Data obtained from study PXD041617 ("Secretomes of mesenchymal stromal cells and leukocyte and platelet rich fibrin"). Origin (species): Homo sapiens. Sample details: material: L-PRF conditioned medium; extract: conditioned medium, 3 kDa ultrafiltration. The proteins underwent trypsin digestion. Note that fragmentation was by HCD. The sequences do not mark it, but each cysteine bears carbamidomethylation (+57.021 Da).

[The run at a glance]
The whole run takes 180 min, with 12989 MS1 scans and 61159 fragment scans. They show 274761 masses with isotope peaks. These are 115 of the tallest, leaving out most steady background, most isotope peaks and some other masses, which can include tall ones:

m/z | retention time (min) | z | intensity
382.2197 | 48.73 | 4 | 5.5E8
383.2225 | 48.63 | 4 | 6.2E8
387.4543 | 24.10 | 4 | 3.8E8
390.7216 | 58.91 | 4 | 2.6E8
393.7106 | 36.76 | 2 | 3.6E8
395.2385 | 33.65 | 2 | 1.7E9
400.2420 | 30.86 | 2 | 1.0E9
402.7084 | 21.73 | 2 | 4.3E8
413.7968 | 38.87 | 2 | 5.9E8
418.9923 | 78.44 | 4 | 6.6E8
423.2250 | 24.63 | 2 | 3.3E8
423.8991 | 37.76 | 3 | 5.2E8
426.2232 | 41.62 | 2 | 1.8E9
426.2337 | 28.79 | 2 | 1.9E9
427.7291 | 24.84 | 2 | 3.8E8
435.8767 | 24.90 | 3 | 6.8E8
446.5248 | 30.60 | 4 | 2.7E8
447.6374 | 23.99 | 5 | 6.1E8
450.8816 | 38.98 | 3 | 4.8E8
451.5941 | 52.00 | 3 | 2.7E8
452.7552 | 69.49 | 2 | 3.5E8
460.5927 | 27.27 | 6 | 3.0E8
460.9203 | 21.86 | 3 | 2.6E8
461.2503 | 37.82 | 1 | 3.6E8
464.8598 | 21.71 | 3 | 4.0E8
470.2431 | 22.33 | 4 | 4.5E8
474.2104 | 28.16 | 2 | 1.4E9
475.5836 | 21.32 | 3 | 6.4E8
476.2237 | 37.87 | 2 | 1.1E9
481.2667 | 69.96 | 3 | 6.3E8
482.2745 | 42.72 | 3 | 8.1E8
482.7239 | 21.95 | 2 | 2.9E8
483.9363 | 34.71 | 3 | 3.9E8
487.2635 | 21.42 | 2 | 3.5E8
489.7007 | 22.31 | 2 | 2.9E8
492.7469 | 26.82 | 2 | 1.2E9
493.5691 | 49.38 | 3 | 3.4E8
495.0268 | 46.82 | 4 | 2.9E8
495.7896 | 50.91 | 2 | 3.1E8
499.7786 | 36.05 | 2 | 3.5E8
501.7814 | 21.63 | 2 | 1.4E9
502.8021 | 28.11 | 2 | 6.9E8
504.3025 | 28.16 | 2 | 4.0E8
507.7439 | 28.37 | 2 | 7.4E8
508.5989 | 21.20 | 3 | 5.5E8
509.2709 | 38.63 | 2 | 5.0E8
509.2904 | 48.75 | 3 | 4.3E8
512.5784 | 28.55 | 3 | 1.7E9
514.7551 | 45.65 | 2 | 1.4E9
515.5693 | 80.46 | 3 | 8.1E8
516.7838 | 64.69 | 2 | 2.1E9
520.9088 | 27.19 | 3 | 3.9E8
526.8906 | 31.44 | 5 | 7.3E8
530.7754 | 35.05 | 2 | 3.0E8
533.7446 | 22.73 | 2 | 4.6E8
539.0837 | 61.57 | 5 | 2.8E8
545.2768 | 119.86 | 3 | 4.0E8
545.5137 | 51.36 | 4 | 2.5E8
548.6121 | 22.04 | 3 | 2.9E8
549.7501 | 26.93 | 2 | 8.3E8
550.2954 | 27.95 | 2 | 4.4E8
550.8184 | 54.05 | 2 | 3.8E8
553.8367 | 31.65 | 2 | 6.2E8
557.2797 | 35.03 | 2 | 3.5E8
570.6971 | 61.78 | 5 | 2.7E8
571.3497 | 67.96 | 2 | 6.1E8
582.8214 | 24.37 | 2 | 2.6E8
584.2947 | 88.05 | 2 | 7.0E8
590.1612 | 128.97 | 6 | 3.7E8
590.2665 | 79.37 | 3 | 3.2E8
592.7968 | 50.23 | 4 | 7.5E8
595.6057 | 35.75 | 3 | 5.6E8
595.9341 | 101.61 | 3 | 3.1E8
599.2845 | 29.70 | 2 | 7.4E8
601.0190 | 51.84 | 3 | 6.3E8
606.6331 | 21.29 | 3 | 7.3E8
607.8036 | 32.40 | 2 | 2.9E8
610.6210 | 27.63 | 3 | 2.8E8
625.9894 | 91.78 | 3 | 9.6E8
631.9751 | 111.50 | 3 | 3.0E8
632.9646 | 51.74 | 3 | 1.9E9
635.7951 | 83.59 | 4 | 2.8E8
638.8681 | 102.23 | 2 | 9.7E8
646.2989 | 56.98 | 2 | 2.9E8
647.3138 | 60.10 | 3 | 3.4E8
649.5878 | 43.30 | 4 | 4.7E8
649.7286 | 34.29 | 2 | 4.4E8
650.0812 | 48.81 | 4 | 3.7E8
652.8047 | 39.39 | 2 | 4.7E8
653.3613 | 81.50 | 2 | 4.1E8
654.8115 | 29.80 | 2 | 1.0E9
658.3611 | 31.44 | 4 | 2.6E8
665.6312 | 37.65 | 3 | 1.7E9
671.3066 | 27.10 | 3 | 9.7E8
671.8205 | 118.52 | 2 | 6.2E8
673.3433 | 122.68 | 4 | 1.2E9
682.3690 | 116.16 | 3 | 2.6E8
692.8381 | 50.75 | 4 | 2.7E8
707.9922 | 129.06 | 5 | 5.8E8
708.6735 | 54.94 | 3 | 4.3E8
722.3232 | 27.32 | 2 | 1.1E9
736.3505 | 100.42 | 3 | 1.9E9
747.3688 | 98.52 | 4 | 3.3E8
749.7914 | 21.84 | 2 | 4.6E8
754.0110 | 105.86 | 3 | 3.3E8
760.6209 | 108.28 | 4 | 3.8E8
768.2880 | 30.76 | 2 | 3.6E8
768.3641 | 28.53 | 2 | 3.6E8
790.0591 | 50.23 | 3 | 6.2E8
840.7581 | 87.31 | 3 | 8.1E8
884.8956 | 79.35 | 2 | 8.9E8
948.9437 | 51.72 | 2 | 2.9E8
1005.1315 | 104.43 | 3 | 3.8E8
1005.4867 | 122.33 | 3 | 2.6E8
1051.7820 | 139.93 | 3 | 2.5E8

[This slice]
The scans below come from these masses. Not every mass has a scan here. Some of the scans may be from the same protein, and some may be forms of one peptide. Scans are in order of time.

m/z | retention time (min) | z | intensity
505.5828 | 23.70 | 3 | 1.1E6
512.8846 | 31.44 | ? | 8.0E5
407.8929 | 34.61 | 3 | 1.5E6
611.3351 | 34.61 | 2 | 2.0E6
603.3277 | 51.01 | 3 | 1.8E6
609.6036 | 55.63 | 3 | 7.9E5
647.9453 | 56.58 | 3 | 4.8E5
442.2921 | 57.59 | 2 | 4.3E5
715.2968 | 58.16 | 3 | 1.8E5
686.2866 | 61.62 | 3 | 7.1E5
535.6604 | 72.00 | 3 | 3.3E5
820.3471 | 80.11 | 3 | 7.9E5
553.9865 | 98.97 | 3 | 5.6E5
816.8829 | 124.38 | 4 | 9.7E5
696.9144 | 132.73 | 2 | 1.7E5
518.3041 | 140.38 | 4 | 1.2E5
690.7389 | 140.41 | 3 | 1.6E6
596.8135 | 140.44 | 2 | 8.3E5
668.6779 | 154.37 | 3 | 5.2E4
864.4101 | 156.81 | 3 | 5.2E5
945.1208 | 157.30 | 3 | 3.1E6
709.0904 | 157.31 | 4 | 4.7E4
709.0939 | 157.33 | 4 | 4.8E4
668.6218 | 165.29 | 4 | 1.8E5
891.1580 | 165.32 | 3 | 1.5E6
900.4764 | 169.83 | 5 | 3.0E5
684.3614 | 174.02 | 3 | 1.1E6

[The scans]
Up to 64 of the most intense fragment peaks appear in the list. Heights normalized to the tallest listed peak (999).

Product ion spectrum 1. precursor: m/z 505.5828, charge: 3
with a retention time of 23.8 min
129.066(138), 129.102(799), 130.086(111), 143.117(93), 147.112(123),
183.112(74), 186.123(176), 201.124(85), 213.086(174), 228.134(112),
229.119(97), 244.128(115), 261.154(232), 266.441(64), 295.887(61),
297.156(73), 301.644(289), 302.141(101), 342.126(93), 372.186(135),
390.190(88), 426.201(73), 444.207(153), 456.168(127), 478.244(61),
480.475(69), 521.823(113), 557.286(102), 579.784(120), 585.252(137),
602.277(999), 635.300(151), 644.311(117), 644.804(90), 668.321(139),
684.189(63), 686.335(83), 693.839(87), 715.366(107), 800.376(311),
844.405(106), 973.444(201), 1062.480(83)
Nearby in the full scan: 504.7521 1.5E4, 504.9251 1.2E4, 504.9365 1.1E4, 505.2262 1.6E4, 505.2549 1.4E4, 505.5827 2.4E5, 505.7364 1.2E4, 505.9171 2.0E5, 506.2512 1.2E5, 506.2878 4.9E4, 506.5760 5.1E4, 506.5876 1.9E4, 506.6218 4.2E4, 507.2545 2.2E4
First choice: GAVEGKEELPDENK (almost certain, 99%)
Assignments:
129.066 → b2+
129.102 → y1-H2O+
130.086 → y1-NH3+
147.112 → y1+
186.123 → int GK
201.124 → int VE-CO
213.086 → int PD
228.134 → b3+
229.119 → int VE
244.128 → y2-NH3+
261.154 → y2+
301.644 → y5++
342.126 → int PDE
372.186 → y3-H2O+
444.207 → int EGKE
579.784 → y10++
585.252 → y5-NH3+
602.277 → y5+
635.300 → y11-H2O++
644.311 → y11++
693.839 → y12++
715.366 → y6+
800.376 → b8+
844.405 → y7+
973.444 → y8+

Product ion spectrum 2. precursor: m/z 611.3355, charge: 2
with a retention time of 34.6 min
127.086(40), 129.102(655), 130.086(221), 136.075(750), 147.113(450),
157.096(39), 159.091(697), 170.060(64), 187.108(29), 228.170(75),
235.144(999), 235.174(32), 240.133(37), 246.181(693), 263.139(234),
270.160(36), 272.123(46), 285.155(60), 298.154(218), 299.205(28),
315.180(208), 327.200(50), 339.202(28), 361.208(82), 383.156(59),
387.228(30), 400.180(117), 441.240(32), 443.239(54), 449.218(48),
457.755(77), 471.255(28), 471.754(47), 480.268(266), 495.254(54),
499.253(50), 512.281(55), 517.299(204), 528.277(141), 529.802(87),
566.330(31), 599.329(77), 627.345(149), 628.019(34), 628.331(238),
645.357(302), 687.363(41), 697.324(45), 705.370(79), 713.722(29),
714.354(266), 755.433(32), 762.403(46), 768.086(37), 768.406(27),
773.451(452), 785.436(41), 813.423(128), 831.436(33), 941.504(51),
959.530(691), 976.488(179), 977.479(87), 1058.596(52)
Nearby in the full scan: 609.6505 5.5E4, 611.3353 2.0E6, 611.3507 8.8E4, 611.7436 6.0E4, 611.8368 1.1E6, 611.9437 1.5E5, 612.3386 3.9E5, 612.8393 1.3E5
First choice: YVWKQGVDVK (almost certain, 99%)
Assignments:
129.102 → y1-H2O+
130.086 → y1-NH3+
136.075 → imm. Y
147.113 → y1+
157.096 → int GV
159.091 → imm. W
228.170 → y2-H2O+
235.144 → a2+
246.181 → y2+
263.139 → b2+
272.123 → int GVD
285.155 → int QGV
315.180 → int WK
361.208 → y3+
387.228 → y7++
400.180 → int QGVD
443.239 → int WKQ
449.218 → b3+
471.754 → y8-NH3++
480.268 → y8++
517.299 → y5+
529.802 → y9++
627.345 → y6-H2O+
628.331 → y6-NH3+
645.357 → y6+
687.363 → b5-H2O+
705.370 → b5+
755.433 → y7-H2O+
773.451 → y7+
959.530 → y8+
976.488 → b8+
1058.596 → y9+

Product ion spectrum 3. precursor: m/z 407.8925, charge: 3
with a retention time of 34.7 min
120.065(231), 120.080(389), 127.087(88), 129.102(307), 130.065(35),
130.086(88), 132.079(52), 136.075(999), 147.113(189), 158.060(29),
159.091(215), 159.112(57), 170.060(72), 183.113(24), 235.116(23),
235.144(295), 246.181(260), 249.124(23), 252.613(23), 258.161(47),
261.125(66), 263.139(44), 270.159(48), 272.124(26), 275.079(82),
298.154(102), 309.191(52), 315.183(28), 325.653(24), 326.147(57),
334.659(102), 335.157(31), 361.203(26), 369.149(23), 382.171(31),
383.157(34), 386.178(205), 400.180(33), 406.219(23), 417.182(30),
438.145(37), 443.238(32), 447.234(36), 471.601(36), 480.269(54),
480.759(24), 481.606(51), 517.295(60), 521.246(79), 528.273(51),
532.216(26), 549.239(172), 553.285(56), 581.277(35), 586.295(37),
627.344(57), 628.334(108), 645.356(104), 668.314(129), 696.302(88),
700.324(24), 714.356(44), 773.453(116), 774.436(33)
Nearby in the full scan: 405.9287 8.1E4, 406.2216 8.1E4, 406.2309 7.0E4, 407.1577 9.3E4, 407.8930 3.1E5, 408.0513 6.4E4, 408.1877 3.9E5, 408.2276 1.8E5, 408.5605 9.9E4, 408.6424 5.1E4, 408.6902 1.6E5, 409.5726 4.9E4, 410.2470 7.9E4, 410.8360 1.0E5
Same neutral mass as scan 2, at another charge and at about the same time. The peaks in common include scan 2's b2+, y1+, y2+, y5+, y6+, y7+ and y8++.
First choice: YVWKQGVDVK (almost certain, 99%)
Assignments:
129.102 → y1-H2O+
130.086 → y1-NH3+
136.075 → imm. Y
147.113 → y1+
159.091 → imm. W
235.144 → a2+
246.181 → y2+
263.139 → b2+
272.124 → int GVD
315.183 → int WK
400.180 → int QGVD
443.238 → int WKQ
480.269 → y8++
517.295 → y5+
627.344 → y6-H2O+
628.334 → y6-NH3+
645.356 → y6+
773.453 → y7+

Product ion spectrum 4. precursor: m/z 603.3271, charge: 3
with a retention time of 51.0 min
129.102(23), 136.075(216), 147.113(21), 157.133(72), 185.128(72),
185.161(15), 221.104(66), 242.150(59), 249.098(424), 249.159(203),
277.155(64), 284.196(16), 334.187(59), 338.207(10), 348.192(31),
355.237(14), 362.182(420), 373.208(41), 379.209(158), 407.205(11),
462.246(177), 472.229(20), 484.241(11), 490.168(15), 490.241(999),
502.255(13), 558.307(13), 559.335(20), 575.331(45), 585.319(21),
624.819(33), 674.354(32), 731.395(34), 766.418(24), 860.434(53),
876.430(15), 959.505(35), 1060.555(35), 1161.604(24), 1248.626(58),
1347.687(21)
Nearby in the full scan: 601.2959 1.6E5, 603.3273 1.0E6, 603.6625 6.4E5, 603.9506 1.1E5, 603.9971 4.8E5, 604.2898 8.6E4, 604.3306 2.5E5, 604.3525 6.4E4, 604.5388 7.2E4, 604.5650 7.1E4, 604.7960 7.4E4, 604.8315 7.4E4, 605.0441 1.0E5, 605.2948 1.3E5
First choice: YIAIVSTTVETKEPEK (almost certain, 99%)
Assignments:
129.102 → y1-H2O+
136.075 → imm. Y
147.113 → y1+
249.159 → a2+
277.155 → b2+
284.196 → int AIV
348.192 → b3+
373.208 → y3+
484.241 → y4-H2O+
502.255 → y4+
624.819 → y11++
674.354 → y12++
731.395 → y6+
766.418 → y14++
860.434 → y7+
959.505 → y8+
1060.555 → y9+
1161.604 → y10+
1248.626 → y11+
1347.687 → y12+

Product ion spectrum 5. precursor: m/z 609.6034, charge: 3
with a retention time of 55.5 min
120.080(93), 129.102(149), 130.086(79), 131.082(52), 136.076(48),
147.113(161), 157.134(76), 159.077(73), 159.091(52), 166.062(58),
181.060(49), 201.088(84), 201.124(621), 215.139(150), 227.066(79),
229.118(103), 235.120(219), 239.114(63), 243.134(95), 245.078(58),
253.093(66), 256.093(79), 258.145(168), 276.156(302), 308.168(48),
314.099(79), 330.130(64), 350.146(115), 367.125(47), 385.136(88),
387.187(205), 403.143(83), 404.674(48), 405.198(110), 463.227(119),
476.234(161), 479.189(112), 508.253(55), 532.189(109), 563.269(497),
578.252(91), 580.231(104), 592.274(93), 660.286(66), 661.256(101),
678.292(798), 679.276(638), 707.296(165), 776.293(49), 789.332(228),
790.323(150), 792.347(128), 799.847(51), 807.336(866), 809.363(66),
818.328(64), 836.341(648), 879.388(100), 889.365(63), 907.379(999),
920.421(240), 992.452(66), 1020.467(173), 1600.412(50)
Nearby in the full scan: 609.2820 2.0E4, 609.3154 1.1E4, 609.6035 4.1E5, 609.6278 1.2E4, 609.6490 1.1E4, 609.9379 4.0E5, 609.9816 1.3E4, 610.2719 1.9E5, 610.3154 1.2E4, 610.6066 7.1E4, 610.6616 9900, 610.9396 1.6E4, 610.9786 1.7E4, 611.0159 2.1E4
First choice: DLPHDEEALEDSAEEK (almost certain, 99%)
Assignments:
129.102 → y1-H2O+
130.086 → y1-NH3+
131.082 → int SA-CO
147.113 → y1+
159.077 → int SA
201.088 → int EA
201.124 → a2+
215.139 → int LE-CO
227.066 → int DE-H2O
229.118 → b2+
235.120 → int PH
243.134 → int LE
245.078 → int DE
253.093 → int HD
258.145 → y2-H2O+
276.156 → y2+
330.130 → int EEA
350.146 → int PHD
387.187 → y3-H2O+
403.143 → int EDSA
405.198 → y3+
463.227 → b4+
476.234 → y4+
479.189 → int PHDE
563.269 → y5+
578.252 → b5+
660.286 → y6-H2O+
678.292 → y6+
707.296 → b6+
789.332 → y7-H2O+
799.847 → y14++
807.336 → y7+
818.328 → b7-H2O+
836.341 → b7+
879.388 → a8+
889.365 → b8-H2O+
907.379 → b8+
920.421 → y8+
1020.467 → b9+

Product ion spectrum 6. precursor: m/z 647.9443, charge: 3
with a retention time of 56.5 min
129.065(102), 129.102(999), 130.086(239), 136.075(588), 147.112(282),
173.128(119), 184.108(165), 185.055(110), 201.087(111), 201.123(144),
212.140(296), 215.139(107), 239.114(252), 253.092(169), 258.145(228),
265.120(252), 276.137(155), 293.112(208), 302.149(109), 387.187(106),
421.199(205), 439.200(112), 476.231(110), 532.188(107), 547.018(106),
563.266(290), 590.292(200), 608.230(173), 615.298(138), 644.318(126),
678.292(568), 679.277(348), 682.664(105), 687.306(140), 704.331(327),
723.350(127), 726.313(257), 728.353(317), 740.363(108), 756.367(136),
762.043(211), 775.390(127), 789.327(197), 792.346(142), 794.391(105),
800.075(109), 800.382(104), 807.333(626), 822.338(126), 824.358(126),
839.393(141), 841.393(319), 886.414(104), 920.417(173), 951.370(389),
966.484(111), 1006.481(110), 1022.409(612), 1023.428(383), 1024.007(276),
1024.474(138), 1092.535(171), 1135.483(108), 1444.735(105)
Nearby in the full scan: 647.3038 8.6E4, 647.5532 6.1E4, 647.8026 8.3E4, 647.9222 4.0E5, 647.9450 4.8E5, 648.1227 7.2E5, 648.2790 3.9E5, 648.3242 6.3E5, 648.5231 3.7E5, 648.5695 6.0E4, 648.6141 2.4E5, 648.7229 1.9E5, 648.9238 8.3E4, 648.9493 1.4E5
Relative to scan 5, the neutral mass is about 115.02 Da heavier. Recurring here: that scan's y1+, y4+, y5+, y6+, y7+ and y8+. Moved by the same mass: scan 5's b7+ to 951.370 (b8+ here), b8+ to 1022.409 (b9+ here), b9+ to 1135.483 (b10+ here).
First choice: DDLPHDEEALEDSAEEK (almost certain, 99%)
Assignments:
129.102 → y1-H2O+
130.086 → y1-NH3+
147.112 → y1+
258.145 → y2-H2O+
387.187 → y3-H2O+
476.231 → y4+
563.266 → y5+
608.230 → int PHDEE
678.292 → y6+
789.327 → y7-H2O+
807.333 → y7+
920.417 → y8+
951.370 → b8+
1022.409 → b9+
1135.483 → b10+

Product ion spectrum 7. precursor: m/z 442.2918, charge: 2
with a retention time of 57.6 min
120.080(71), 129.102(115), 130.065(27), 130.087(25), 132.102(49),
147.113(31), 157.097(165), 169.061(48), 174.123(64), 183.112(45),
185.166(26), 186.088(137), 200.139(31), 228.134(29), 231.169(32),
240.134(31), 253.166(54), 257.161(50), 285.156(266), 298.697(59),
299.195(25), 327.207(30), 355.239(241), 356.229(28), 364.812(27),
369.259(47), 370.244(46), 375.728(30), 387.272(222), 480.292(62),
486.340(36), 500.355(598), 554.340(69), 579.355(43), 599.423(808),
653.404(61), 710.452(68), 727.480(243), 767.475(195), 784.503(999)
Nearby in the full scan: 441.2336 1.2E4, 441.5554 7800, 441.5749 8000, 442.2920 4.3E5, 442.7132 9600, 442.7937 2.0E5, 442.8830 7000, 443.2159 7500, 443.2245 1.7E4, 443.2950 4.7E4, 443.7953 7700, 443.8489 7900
First choice: VGQVIRVI (almost certain, 99%)
Assignments:
129.102 → a2+
132.102 → y1+
157.097 → b2+
186.088 → int GQ
200.139 → int QV-CO
228.134 → int QV
231.169 → y2+
257.161 → a3+
285.156 → b3+
327.207 → b6++
369.259 → y3-H2O+
370.244 → y3-NH3+
387.272 → y3+
500.355 → y4+
599.423 → y5+
653.404 → b6+
710.452 → y6-NH3+
727.480 → y6+
767.475 → y7-NH3+
784.503 → y7+

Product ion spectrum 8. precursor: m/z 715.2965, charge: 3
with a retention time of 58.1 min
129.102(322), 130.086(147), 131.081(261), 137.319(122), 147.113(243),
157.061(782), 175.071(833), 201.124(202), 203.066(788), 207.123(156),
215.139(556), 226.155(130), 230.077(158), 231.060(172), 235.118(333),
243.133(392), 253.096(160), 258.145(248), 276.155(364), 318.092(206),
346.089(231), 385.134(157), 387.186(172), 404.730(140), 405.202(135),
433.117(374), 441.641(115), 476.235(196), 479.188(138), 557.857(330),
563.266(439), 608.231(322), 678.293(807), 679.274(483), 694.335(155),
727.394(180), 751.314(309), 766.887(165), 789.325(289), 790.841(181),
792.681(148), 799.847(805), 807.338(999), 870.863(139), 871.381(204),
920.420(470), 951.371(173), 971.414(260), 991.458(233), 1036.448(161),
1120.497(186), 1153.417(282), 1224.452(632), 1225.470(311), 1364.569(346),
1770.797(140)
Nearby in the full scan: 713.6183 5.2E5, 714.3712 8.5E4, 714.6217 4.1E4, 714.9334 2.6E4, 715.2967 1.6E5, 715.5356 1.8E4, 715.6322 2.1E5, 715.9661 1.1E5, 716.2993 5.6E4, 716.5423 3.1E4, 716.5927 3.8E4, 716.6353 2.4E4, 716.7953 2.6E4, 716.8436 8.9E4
Against scan 6, the neutral mass is about 202.06 Da heavier. Shared peaks include scan 6's y1+, y4+, y5+, y6+, y7+ and y8+. Shifted by that mass: scan 6's b8+ to 1153.417 (b10+ here), b9+ to 1224.452 (b11+ here).
First choice: SDDDLPHDEEALEDSAEEK (almost certain, 99%)
Assignments:
129.102 → y1-H2O+
130.086 → y1-NH3+
147.113 → y1+
175.071 → a2+
203.066 → b2+
207.123 → int PH-CO
215.139 → int LE-CO
231.060 → int DD
235.118 → int PH
243.133 → int LE
258.145 → y2-H2O+
276.155 → y2+
318.092 → b3+
346.089 → int DDD
387.186 → y3-H2O+
405.202 → y3+
433.117 → b4+
476.235 → y4+
479.188 → int PHDE
563.266 → y5+
608.231 → int PHDEE
678.293 → y6+
751.314 → y13++
789.325 → y7-H2O+
790.841 → y14-H2O++
799.847 → y14++
807.338 → y7+
920.420 → y8+
971.414 → y17++
991.458 → y9+
1120.497 → y10+
1153.417 → b10+
1224.452 → b11+
1364.569 → y12+

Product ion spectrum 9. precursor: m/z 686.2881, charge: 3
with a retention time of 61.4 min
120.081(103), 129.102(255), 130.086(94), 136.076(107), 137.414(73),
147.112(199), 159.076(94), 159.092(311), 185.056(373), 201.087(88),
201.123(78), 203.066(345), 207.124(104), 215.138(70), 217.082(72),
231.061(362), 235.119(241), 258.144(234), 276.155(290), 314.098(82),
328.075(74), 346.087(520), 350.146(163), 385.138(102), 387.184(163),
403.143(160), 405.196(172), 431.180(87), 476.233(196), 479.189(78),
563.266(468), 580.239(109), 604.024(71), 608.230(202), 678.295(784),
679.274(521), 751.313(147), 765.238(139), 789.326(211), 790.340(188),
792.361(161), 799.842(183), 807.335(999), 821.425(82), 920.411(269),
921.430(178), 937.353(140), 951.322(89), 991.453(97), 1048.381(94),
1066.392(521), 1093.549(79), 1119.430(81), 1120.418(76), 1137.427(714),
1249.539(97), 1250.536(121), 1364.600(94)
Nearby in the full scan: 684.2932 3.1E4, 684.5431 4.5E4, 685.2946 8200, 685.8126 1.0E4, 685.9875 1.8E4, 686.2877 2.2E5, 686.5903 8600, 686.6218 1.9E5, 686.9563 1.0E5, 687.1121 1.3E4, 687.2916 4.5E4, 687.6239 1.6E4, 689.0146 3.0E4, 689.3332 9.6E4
Against scan 8, the neutral mass is about 87.03 Da lighter. The peaks in common include scan 8's y4+, y5+, y6+, y7+, y8+, y9+, y13++ and y14++. Moved by the same mass: scan 8's b3+ to 231.061 (b2+ here), b4+ to 346.087 (b3+ here), b10+ to 1066.392 (b9+ here), b11+ to 1137.427 (b10+ here).
First choice: DDDLPHDEEALEDSAEEK (almost certain, 99%)
Assignments:
129.102 → y1-H2O+
130.086 → y1-NH3+
147.112 → y1+
159.076 → int SA
201.087 → int EA
203.066 → a2+
207.124 → int PH-CO
231.061 → b2+
235.119 → int PH
258.144 → y2-H2O+
276.155 → y2+
328.075 → b3-H2O+
346.087 → b3+
350.146 → int PHD
387.184 → y3-H2O+
403.143 → int EDSA
405.196 → y3+
476.233 → y4+
479.189 → int PHDE
563.266 → y5+
608.230 → int PHDEE
678.295 → y6+
751.313 → y13++
789.326 → y7-H2O+
799.842 → y14++
807.335 → y7+
920.411 → y8+
937.353 → b8+
991.453 → y9+
1048.381 → b9-H2O+
1066.392 → b9+
1137.427 → b10+
1249.539 → y11+
1250.536 → y11+ isotope

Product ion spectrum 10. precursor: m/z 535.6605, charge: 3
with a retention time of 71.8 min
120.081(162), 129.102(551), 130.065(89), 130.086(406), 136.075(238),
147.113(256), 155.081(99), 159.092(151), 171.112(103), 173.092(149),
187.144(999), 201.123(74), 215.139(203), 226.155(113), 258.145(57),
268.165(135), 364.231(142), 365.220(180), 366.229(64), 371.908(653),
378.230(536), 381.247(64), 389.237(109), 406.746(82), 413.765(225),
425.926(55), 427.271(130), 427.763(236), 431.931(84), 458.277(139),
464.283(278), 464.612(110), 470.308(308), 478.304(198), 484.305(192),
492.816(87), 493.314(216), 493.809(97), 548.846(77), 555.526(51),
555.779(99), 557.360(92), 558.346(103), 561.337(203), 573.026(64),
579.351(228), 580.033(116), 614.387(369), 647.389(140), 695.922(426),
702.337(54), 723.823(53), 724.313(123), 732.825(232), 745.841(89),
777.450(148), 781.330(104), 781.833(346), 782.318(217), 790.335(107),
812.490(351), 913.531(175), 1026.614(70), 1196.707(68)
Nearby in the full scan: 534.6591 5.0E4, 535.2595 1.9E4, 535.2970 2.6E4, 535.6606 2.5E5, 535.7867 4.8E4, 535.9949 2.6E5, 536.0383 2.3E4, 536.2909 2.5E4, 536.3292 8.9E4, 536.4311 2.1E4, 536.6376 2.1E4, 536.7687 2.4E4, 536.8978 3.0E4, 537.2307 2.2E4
First choice: TLPPGLLTPTPKLEK (almost certain, 99%)
Assignments:
129.102 → y1-H2O+
130.086 → y1-NH3+
147.113 → y1+
187.144 → a2+
215.139 → b2+
258.145 → y2-H2O+
268.165 → int PGL
365.220 → int LPPG
381.247 → int PGLL
389.237 → y3+
406.746 → y7++
431.931 → y12+++
464.283 → y13+++
478.304 → int PPGLL
561.337 → b6-H2O+
579.351 → b6+
614.387 → y5+
647.389 → y12++
695.922 → y13++
812.490 → y7+
913.531 → y8+
1026.614 → y9+
1196.707 → y11+

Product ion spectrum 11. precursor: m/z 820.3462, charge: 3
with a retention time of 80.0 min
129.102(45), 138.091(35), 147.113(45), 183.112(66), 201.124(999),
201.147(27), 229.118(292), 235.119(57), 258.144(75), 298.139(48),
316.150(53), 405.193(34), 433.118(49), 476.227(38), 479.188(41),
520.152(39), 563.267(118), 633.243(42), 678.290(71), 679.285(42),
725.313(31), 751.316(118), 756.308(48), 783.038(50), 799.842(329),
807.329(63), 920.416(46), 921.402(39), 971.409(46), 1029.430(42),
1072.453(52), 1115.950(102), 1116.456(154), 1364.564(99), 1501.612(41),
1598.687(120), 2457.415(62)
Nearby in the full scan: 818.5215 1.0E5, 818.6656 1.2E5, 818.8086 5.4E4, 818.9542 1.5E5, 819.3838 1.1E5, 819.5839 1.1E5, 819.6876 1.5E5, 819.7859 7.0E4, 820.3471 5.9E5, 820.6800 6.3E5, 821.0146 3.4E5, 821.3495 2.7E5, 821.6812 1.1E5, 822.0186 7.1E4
Compared with scan 8, the neutral mass is about 315.15 Da heavier. Shared peaks include that scan's y5+, y6+, y7+, y8+, y12+, y13++, y14++ and y17++. Moved by the same mass: that scan's b3+ to 633.243 (b6+ here).
First choice: DLSSDDDLPHDEEALEDSAEEK (almost certain, 99%)
Assignments:
129.102 → y1-H2O+
147.113 → y1+
201.124 → a2+
229.118 → b2+
235.119 → int PH
258.144 → y2-H2O+
298.139 → b3-H2O+
316.150 → b3+
405.193 → y3+
433.118 → int SDDD
476.227 → y4+
479.188 → int PHDE
563.267 → y5+
633.243 → b6+
678.290 → y6+
751.316 → y13++
799.842 → y14++
807.329 → y7+
920.416 → y8+
971.409 → y17++
1072.453 → y19++
1115.950 → y20++
1116.456 → y20++ isotope
1364.564 → y12+
1501.612 → y13+
1598.687 → y14+

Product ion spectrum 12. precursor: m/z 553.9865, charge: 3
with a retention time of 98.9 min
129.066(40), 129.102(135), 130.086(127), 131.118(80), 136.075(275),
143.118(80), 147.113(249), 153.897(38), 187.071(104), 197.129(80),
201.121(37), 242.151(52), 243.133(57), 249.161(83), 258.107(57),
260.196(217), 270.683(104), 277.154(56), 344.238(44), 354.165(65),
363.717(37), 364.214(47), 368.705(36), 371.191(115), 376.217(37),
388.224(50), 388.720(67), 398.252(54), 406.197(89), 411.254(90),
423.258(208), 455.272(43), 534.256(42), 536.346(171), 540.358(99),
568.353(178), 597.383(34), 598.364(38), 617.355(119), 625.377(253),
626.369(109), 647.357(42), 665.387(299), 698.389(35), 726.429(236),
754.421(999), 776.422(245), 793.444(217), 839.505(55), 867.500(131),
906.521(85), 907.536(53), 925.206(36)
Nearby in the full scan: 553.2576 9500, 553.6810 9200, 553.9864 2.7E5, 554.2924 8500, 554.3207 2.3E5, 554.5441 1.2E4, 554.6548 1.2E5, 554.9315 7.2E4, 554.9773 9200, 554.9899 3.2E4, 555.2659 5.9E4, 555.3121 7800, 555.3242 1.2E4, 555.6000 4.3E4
First choice: GALRGLGELQELYLK (almost certain, 99%)
Assignments:
129.066 → b2+
129.102 → y1-H2O+
130.086 → y1-NH3+
136.075 → imm. Y
147.113 → y1+
187.071 → int GE
242.151 → b3+
243.133 → int EL
249.161 → int LY-CO
258.107 → int QE
260.196 → y2+
277.154 → int LY
368.705 → b8-H2O++
371.191 → int ELQ
388.224 → y6-H2O++
398.252 → b4+
406.197 → int ELY
423.258 → y3+
455.272 → b5+
534.256 → int QELY
536.346 → y4+
540.358 → a6+
568.353 → b6+
597.383 → a7+
625.377 → b7+
665.387 → y5+
726.429 → a8+
754.421 → b8+
776.422 → y6-NH3+
793.444 → y6+
839.505 → a9+
867.500 → b9+
906.521 → y7+

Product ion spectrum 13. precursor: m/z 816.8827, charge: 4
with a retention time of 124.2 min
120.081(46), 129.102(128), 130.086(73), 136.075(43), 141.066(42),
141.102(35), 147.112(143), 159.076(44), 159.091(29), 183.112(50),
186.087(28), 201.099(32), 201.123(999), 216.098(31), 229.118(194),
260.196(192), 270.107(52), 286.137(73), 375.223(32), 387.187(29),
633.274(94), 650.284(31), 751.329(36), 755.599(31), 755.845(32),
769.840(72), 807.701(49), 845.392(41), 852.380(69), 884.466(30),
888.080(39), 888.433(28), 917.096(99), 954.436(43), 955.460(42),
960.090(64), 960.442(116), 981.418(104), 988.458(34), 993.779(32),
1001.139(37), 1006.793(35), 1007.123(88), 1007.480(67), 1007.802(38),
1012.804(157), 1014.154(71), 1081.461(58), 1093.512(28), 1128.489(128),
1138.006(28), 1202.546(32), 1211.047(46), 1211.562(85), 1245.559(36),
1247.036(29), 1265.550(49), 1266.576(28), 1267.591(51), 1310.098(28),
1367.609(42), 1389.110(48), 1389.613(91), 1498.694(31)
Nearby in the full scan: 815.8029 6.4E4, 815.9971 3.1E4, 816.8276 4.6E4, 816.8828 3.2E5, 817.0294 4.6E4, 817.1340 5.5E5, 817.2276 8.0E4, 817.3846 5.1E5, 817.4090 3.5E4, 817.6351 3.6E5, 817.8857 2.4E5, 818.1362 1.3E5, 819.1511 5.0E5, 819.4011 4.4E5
First choice: DLGTESQIFISRTYDATTHFETTCDDIK (almost certain, 99%)
Assignments:
120.081 → imm. F
129.102 → y1-H2O+
130.086 → y1-NH3+
136.075 → imm. Y
141.066 → int GT-H2O
147.112 → y1+
159.076 → int GT
201.123 → a2+
216.098 → int SQ
229.118 → b2+
260.196 → y2+
286.137 → b3+
375.223 → y3+
387.187 → b4+
633.274 → y10++
650.284 → y5+
751.329 → y6+
769.840 → y13++
807.701 → y20+++
845.392 → y21+++
852.380 → y7+
888.080 → y22+++
917.096 → y23+++
981.418 → y8+
993.779 → y25+++
1012.804 → y26+++
1128.489 → y9+
1202.546 → y20-NH3++
1211.047 → y20++
1265.550 → y10+
1267.591 → y21++

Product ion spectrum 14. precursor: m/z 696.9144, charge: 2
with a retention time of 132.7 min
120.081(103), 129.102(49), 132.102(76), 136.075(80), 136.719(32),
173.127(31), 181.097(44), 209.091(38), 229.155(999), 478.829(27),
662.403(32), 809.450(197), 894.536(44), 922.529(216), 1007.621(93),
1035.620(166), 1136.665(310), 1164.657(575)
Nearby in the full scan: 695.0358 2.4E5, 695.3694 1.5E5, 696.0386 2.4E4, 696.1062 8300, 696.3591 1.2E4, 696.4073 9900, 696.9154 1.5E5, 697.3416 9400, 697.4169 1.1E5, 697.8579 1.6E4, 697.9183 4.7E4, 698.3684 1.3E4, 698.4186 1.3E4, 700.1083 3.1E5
First choice: EIRPALELLEPI (more likely than not, 80%) / other (less likely, 20%)
Assignments:
132.102 → y1+
229.155 → y2+
662.403 → b6-H2O+
809.450 → b7+
894.536 → a8+
922.529 → b8+
1007.621 → a9+
1035.620 → b9+
1136.665 → a10+
1164.657 → b10+

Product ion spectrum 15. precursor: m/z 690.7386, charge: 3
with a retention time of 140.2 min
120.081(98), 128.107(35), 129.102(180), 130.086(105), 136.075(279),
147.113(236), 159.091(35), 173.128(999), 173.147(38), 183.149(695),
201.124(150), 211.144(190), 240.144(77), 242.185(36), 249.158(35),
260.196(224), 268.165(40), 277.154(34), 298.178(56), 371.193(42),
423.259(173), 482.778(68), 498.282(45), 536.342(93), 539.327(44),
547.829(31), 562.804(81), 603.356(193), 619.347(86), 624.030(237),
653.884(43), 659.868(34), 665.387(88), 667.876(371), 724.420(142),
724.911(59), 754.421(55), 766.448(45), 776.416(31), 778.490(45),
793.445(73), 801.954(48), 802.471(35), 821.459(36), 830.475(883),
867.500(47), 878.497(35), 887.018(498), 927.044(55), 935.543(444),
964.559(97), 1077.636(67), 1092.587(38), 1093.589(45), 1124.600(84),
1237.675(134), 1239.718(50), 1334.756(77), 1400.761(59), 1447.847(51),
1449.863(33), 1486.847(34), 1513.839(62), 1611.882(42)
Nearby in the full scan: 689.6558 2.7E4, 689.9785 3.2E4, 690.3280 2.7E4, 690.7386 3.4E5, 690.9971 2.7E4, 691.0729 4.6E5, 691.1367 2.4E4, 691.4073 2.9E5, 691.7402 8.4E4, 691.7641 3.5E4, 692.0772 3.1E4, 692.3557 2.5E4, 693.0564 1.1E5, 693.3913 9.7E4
Against scan 12, this peptide measures about 410.26 Da heavier. Shared peaks include that scan's y1+, y2+, y3+, y4+, y5+ and y6+.
First choice: SLPLGALRGLGELQELYLK (almost certain, 99%)
Assignments:
129.102 → y1-H2O+
130.086 → y1-NH3+
136.075 → imm. Y
147.113 → y1+
173.128 → a2+
183.149 → int LP-CO
201.124 → b2+
211.144 → int LP
242.185 → y2-H2O+
249.158 → int LY-CO
260.196 → y2+
268.165 → int PLG
277.154 → int LY
298.178 → b3+
371.193 → int ELQ
423.259 → y3+
536.342 → y4+
624.030 → y17+++
665.387 → y5+
766.448 → y13++
776.416 → y6-NH3+
793.445 → y6+
830.475 → y15++
878.497 → y16-NH3++
887.018 → y16++
935.543 → y17++
1092.587 → y9+
1093.589 → y9+ isotope

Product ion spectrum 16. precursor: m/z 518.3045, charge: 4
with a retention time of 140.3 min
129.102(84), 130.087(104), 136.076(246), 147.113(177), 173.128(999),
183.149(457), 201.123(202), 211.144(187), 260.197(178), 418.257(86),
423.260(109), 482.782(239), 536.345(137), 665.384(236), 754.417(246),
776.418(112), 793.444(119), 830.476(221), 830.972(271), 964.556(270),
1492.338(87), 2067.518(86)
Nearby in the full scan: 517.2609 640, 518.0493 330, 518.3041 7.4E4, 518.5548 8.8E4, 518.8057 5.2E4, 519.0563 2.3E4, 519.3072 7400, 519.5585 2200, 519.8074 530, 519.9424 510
The same neutral mass as scan 15, in a different charge state and at about the same time. Recurring here: that scan's b2+, y1+, y2+, y3+, y4+, y5+, y6+ and y15++.
First choice: SLPLGALRGLGELQELYLK (highly likely, 90%)
Assignments:
129.102 → y1-H2O+
130.087 → y1-NH3+
136.076 → imm. Y
147.113 → y1+
173.128 → a2+
183.149 → int LP-CO
201.123 → b2+
211.144 → int LP
260.197 → y2+
423.260 → y3+
536.345 → y4+
665.384 → y5+
776.418 → y6-NH3+
793.444 → y6+
830.476 → y15++
830.972 → y15++ isotope

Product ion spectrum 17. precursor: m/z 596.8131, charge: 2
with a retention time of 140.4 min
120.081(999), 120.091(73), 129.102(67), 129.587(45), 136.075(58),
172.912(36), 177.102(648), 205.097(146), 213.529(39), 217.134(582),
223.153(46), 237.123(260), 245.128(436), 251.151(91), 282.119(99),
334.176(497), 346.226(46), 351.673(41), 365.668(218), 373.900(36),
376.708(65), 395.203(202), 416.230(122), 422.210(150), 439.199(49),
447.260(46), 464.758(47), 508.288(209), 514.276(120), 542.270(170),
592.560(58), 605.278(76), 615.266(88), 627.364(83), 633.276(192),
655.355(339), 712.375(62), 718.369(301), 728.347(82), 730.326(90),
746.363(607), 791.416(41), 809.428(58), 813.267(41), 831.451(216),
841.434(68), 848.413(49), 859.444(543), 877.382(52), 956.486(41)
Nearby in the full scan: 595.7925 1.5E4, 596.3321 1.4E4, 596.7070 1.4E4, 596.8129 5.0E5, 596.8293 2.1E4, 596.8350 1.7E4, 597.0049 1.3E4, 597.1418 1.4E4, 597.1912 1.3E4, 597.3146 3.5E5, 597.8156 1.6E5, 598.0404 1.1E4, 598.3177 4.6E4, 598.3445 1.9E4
First choice: GFFGSHLLPFA (almost certain, 99%)
Assignments:
120.081 → imm. F
177.102 → a2+
205.097 → b2+
217.134 → int PF-CO
223.153 → int HL-CO
237.123 → y2+
245.128 → int PF
251.151 → int HL
282.119 → int GSH
334.176 → y3+
395.203 → int GSHL
439.199 → int FFGS
447.260 → y4+
605.278 → a6+
615.266 → b6-H2O+
633.276 → b6+
718.369 → a7+
728.347 → b7-H2O+
746.363 → b7+
831.451 → a8+
841.434 → b8-H2O+
859.444 → b8+

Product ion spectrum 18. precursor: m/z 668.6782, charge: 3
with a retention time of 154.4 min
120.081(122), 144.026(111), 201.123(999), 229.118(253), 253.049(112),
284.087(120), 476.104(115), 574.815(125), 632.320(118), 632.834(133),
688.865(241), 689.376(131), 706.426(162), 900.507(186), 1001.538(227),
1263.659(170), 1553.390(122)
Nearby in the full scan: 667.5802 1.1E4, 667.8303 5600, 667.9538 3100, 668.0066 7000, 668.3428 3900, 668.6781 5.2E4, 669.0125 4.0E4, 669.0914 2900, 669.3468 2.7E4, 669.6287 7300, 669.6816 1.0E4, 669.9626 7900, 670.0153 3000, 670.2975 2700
First choice: DLGQDVIDFTGHALALYR (highly likely, 90%)
Assignments:
120.081 → imm. F
201.123 → a2+
229.118 → b2+
574.815 → y10++
632.320 → y11++
688.865 → y12++
706.426 → y6+
900.507 → y8+
1001.538 → y9+
1263.659 → y11+

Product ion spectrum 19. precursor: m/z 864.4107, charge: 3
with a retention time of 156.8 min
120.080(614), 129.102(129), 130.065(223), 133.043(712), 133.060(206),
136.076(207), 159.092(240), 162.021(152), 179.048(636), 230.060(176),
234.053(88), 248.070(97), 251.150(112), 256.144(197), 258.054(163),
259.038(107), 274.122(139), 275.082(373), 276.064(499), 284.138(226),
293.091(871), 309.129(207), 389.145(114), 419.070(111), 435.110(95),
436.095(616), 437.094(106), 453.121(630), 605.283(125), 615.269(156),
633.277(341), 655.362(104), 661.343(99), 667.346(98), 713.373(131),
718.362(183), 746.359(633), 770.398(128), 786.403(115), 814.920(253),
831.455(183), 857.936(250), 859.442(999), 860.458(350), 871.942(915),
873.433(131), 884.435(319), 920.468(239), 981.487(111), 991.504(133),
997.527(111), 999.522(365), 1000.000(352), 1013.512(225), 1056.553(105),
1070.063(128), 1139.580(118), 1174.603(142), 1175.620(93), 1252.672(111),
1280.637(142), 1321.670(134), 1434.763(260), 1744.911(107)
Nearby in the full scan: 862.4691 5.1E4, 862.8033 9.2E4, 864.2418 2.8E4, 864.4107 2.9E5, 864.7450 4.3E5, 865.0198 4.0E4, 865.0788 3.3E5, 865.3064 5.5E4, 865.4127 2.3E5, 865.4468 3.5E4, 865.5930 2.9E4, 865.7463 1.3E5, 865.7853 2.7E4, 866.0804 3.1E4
Compared with scan 17, this peptide measures about 1398.60 Da heavier. Recurring here: scan 17's b6+, b7+ and b8+.
First choice: GFFGSHLLPFAFLHGNPWLCNC (almost certain, 99%)
Assignments:
120.080 → imm. F
133.043 → imm. C(cam)
159.092 → imm. W
179.048 → y1+
251.150 → int HL
256.144 → int PW-CO
274.122 → int LC
275.082 → y2-H2O+
276.064 → y2-NH3+
284.138 → int PW
293.091 → y2+
309.129 → int HGN
435.110 → y3-H2O+
436.095 → y3-NH3+
453.121 → y3+
605.283 → a6+
615.269 → b6-H2O+
633.277 → b6+
661.343 → b12++
713.373 → int PFAFLH
718.362 → a7+
746.359 → b7+
786.403 → b14++
814.920 → b15++
831.455 → a8+
859.442 → b8+
871.942 → b16++
920.468 → b17++
1013.512 → b18++
1174.603 → b11+
1321.670 → b12+
1434.763 → b13+

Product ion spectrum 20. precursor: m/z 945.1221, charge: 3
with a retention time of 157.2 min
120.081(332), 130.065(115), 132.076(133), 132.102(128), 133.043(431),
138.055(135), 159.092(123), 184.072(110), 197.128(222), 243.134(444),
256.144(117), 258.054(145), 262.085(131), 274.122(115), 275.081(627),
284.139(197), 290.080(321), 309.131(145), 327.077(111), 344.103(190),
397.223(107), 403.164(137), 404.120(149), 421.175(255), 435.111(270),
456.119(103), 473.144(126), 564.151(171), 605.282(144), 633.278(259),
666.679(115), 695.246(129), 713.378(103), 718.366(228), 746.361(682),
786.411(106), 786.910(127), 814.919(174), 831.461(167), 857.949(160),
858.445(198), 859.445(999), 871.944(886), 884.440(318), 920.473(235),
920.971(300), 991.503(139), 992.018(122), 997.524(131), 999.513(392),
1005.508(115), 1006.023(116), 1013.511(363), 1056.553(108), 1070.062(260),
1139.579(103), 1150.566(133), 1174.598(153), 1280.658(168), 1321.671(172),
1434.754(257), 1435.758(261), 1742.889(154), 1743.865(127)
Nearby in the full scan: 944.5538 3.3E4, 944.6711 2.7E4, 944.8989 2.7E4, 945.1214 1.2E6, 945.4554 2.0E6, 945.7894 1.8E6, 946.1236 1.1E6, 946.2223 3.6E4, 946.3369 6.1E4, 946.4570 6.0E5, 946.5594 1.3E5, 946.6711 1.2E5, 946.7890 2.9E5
Against scan 19, this peptide measures about 242.13 Da heavier. Shared peaks include that scan's b11+, b12+, b13+, b14++, b15++, b16++, b17++ and b18++. Moved by the same mass: scan 19's y1+ to 421.175 (y3+ here), y3+ to 695.246 (y5+ here).
First choice: GFFGSHLLPFAFLHGNPWLCNCEI (almost certain, 99%)
Assignments:
120.081 → imm. F
132.102 → y1+
133.043 → imm. C(cam)
159.092 → imm. W
243.134 → y2-H2O+
256.144 → int PW-CO
262.085 → int CE-CO
274.122 → int LC
275.081 → int CN
284.139 → int PW
290.080 → int CE
309.131 → int HGN
397.223 → int PWL
403.164 → y3-H2O+
404.120 → int NCE
421.175 → y3+
435.111 → int CNC
564.151 → int CNCE
605.282 → a6+
633.278 → b6+
695.246 → y5+
713.378 → int PFAFLH
718.366 → a7+
746.361 → b7+
786.411 → b14++
786.910 → b14++ isotope
814.919 → b15++
859.445 → b8+
871.944 → b16++
920.473 → b17++
920.971 → b17++ isotope
1013.511 → b18++
1174.598 → b11+
1321.671 → b12+
1434.754 → b13+
1435.758 → b13+ isotope
1742.889 → b16+

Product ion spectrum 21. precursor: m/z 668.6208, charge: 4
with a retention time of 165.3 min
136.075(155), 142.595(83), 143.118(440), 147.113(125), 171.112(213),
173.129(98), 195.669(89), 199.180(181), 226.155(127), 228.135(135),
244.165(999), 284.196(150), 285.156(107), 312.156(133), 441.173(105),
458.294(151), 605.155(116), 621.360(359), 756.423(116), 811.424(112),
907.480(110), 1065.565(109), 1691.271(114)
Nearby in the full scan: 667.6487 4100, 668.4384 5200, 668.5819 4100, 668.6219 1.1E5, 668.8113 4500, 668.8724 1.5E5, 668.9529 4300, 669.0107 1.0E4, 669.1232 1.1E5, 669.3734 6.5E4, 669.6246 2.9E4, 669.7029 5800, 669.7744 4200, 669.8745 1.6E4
First choice: GLLNGLENLDTLLLQENSLYTIPK (highly likely, 90%)
Assignments:
136.075 → imm. Y
143.118 → a2+
147.113 → y1+
171.112 → b2+
226.155 → y2-H2O+
228.135 → int LN
244.165 → y2+
284.196 → b3+
285.156 → int LNG
458.294 → y4+
621.360 → y5+
811.424 → b8+
907.480 → b9-NH3+

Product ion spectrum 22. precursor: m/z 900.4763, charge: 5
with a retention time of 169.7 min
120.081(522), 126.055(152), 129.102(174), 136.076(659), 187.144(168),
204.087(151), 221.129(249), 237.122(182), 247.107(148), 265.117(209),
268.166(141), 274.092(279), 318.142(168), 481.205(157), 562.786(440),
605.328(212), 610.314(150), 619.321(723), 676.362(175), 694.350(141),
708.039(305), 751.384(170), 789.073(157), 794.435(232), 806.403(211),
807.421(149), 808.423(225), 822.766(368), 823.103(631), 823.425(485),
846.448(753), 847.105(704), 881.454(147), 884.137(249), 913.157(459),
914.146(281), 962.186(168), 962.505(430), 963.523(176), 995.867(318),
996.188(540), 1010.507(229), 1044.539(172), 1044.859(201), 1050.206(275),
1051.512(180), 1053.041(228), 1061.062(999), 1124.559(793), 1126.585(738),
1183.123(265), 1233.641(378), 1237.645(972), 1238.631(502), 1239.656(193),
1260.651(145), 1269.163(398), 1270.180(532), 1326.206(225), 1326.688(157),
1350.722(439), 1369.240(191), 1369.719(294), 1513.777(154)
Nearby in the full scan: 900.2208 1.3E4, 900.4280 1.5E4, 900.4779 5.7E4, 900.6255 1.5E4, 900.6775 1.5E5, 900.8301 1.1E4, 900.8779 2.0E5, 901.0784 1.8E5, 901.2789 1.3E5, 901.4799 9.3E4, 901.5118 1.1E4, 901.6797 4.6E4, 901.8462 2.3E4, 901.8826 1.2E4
First choice: DTTILHLSENLLYTFSLATLMPYTRLTQLNLDRCELTK (highly likely, 90%)
Assignments:
120.081 → imm. F
129.102 → y1-H2O+
136.076 → imm. Y
237.122 → int YT-CO
247.107 → int YT-H2O
265.117 → int YT
562.786 → b10++
610.314 → b11-H2O++
619.321 → b11++
751.384 → y18+++
789.073 → y19+++
794.435 → b7+
806.403 → y6+
822.766 → y20+++
823.103 → y20+++ isotope
846.448 → y21+++
881.454 → b15++
884.137 → y22+++
913.157 → y23+++
962.186 → y24+++
995.867 → y25+++
1010.507 → b9+
1050.206 → y26+++
1061.062 → y17++
1124.559 → b10+
1126.585 → y18++
1183.123 → y19++
1233.641 → y20++
1237.645 → b11+
1260.651 → y21-NH3++
1269.163 → y21++
1350.722 → b12+
1369.240 → y23++
1513.777 → b13+

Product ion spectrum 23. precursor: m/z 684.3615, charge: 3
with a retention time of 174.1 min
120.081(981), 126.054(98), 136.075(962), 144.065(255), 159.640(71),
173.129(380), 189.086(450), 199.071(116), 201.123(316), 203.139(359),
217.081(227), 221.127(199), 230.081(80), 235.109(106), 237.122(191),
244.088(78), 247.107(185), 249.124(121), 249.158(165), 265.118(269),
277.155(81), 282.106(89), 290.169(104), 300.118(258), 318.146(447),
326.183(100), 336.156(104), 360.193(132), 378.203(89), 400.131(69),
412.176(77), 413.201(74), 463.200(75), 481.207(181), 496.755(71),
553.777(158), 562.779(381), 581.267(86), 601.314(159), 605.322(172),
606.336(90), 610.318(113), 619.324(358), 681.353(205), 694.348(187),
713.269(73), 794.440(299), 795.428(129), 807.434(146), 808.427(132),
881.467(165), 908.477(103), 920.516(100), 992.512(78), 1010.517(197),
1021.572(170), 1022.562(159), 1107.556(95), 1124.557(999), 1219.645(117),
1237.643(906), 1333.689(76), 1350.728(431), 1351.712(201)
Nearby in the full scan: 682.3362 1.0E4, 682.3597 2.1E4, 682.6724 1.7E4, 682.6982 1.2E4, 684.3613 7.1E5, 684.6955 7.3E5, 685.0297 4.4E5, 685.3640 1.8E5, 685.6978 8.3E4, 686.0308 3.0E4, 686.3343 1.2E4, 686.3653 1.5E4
Compared with scan 22, this peptide measures about 2447.28 Da lighter. The peaks in common include that scan's b7+, b9+, b10+, b10++, b11+, b11++ and b12+.
First choice: DTTILHLSENLLYTFSLA (almost certain, 99%)
Assignments:
120.081 → imm. F
136.075 → imm. Y
173.129 → int LS-CO
189.086 → a2+
199.071 → b2-H2O+
201.123 → int LS
203.139 → y2+
217.081 → b2+
221.127 → int TF-CO
235.109 → int FS
237.122 → int YT-CO
247.107 → int YT-H2O
249.124 → int TF
249.158 → int LY-CO
265.118 → int YT
277.155 → int LY
290.169 → y3+
300.118 → b3-H2O+
318.146 → int TFS-H2O
336.156 → int TFS
360.193 → int LYT-H2O
378.203 → int LYT
413.201 → b4-H2O+
496.755 → b9-H2O++
553.777 → b10-H2O++
562.779 → b10++
610.318 → b11-H2O++
619.324 → b11++
681.353 → b6+
794.440 → b7+
881.467 → b8+
992.512 → b9-H2O+
1010.517 → b9+
1124.557 → b10+
1219.645 → b11-H2O+
1237.643 → b11+
1333.689 → b12-NH3+
1350.728 → b12+

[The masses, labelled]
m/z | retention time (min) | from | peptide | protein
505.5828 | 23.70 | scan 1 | GAVEGKEELPDENK | CAVIN2
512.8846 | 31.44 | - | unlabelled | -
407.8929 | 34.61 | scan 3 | YVWKQGVDVK | GP1BA
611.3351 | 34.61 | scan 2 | YVWKQGVDVK | GP1BA
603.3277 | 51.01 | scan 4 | YIAIVSTTVETKEPEK | GDI2
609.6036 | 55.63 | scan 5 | DLPHDEEALEDSAEEK | CAVIN2
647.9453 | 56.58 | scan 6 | DDLPHDEEALEDSAEEK | CAVIN2
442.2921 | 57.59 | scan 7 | VGQVIRVI | GDI2
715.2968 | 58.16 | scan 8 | SDDDLPHDEEALEDSAEEK | CAVIN2
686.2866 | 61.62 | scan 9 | DDDLPHDEEALEDSAEEK | CAVIN2
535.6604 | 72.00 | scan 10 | TLPPGLLTPTPKLEK | GP1BA
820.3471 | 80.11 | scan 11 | DLSSDDDLPHDEEALEDSAEEK | CAVIN2
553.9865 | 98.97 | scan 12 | GALRGLGELQELYLK | GP1BA
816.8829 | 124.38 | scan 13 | DLGTESQIFISRTYDATTHFETTCDDIK | GDI2
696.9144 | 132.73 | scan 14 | EIRPALELLEPI (uncertain) | GDI2, if the peptide is right
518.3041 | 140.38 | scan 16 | SLPLGALRGLGELQELYLK | GP1BA
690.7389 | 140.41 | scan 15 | SLPLGALRGLGELQELYLK | GP1BA
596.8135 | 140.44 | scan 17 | GFFGSHLLPFA | GP1BA
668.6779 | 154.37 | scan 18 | DLGQDVIDFTGHALALYR | GDI2 (or a close relative)
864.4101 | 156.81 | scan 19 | GFFGSHLLPFAFLHGNPWLCNC | GP1BA
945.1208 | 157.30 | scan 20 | GFFGSHLLPFAFLHGNPWLCNCEI | GP1BA
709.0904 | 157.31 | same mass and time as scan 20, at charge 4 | GFFGSHLLPFAFLHGNPWLCNCEI | GP1BA
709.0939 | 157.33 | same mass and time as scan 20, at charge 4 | GFFGSHLLPFAFLHGNPWLCNCEI | GP1BA
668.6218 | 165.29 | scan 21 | GLLNGLENLDTLLLQENSLYTIPK | GP1BA
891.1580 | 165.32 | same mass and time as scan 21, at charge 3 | GLLNGLENLDTLLLQENSLYTIPK | GP1BA
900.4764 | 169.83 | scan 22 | DTTILHLSENLLYTFSLATLMPYTRLTQLNLDRCELTK | GP1BA
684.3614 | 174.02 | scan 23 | DTTILHLSENLLYTFSLA | GP1BA

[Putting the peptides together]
- Scans 1, 5, 6, 8, 9 and 11: 6 peptides of Caveolae-associated protein 2 (CAVIN2, O95810). These scans cover residues 178-191 and 201-222 of its 425 residues.
- Scans 2, 3, 10, 12, 15, 16, 17, 19, 20, 21, 22 and 23: 10 peptides of Platelet glycoprotein Ib alpha chain (GP1BA, P07359). These scans cover residues 48-85, 130-148, 154-168, 182-229 and 244-253 of its 652 residues.
- Scans 4, 7, 13 and 18: 4 peptides of Rab GDP dissociation inhibitor beta (GDI2, P50395). These scans cover residues 176-193, 294-301, 349-364 and 391-418 of its 445 residues. 1 of the peptides could also come from a close relative. Scan 14 may belong here too.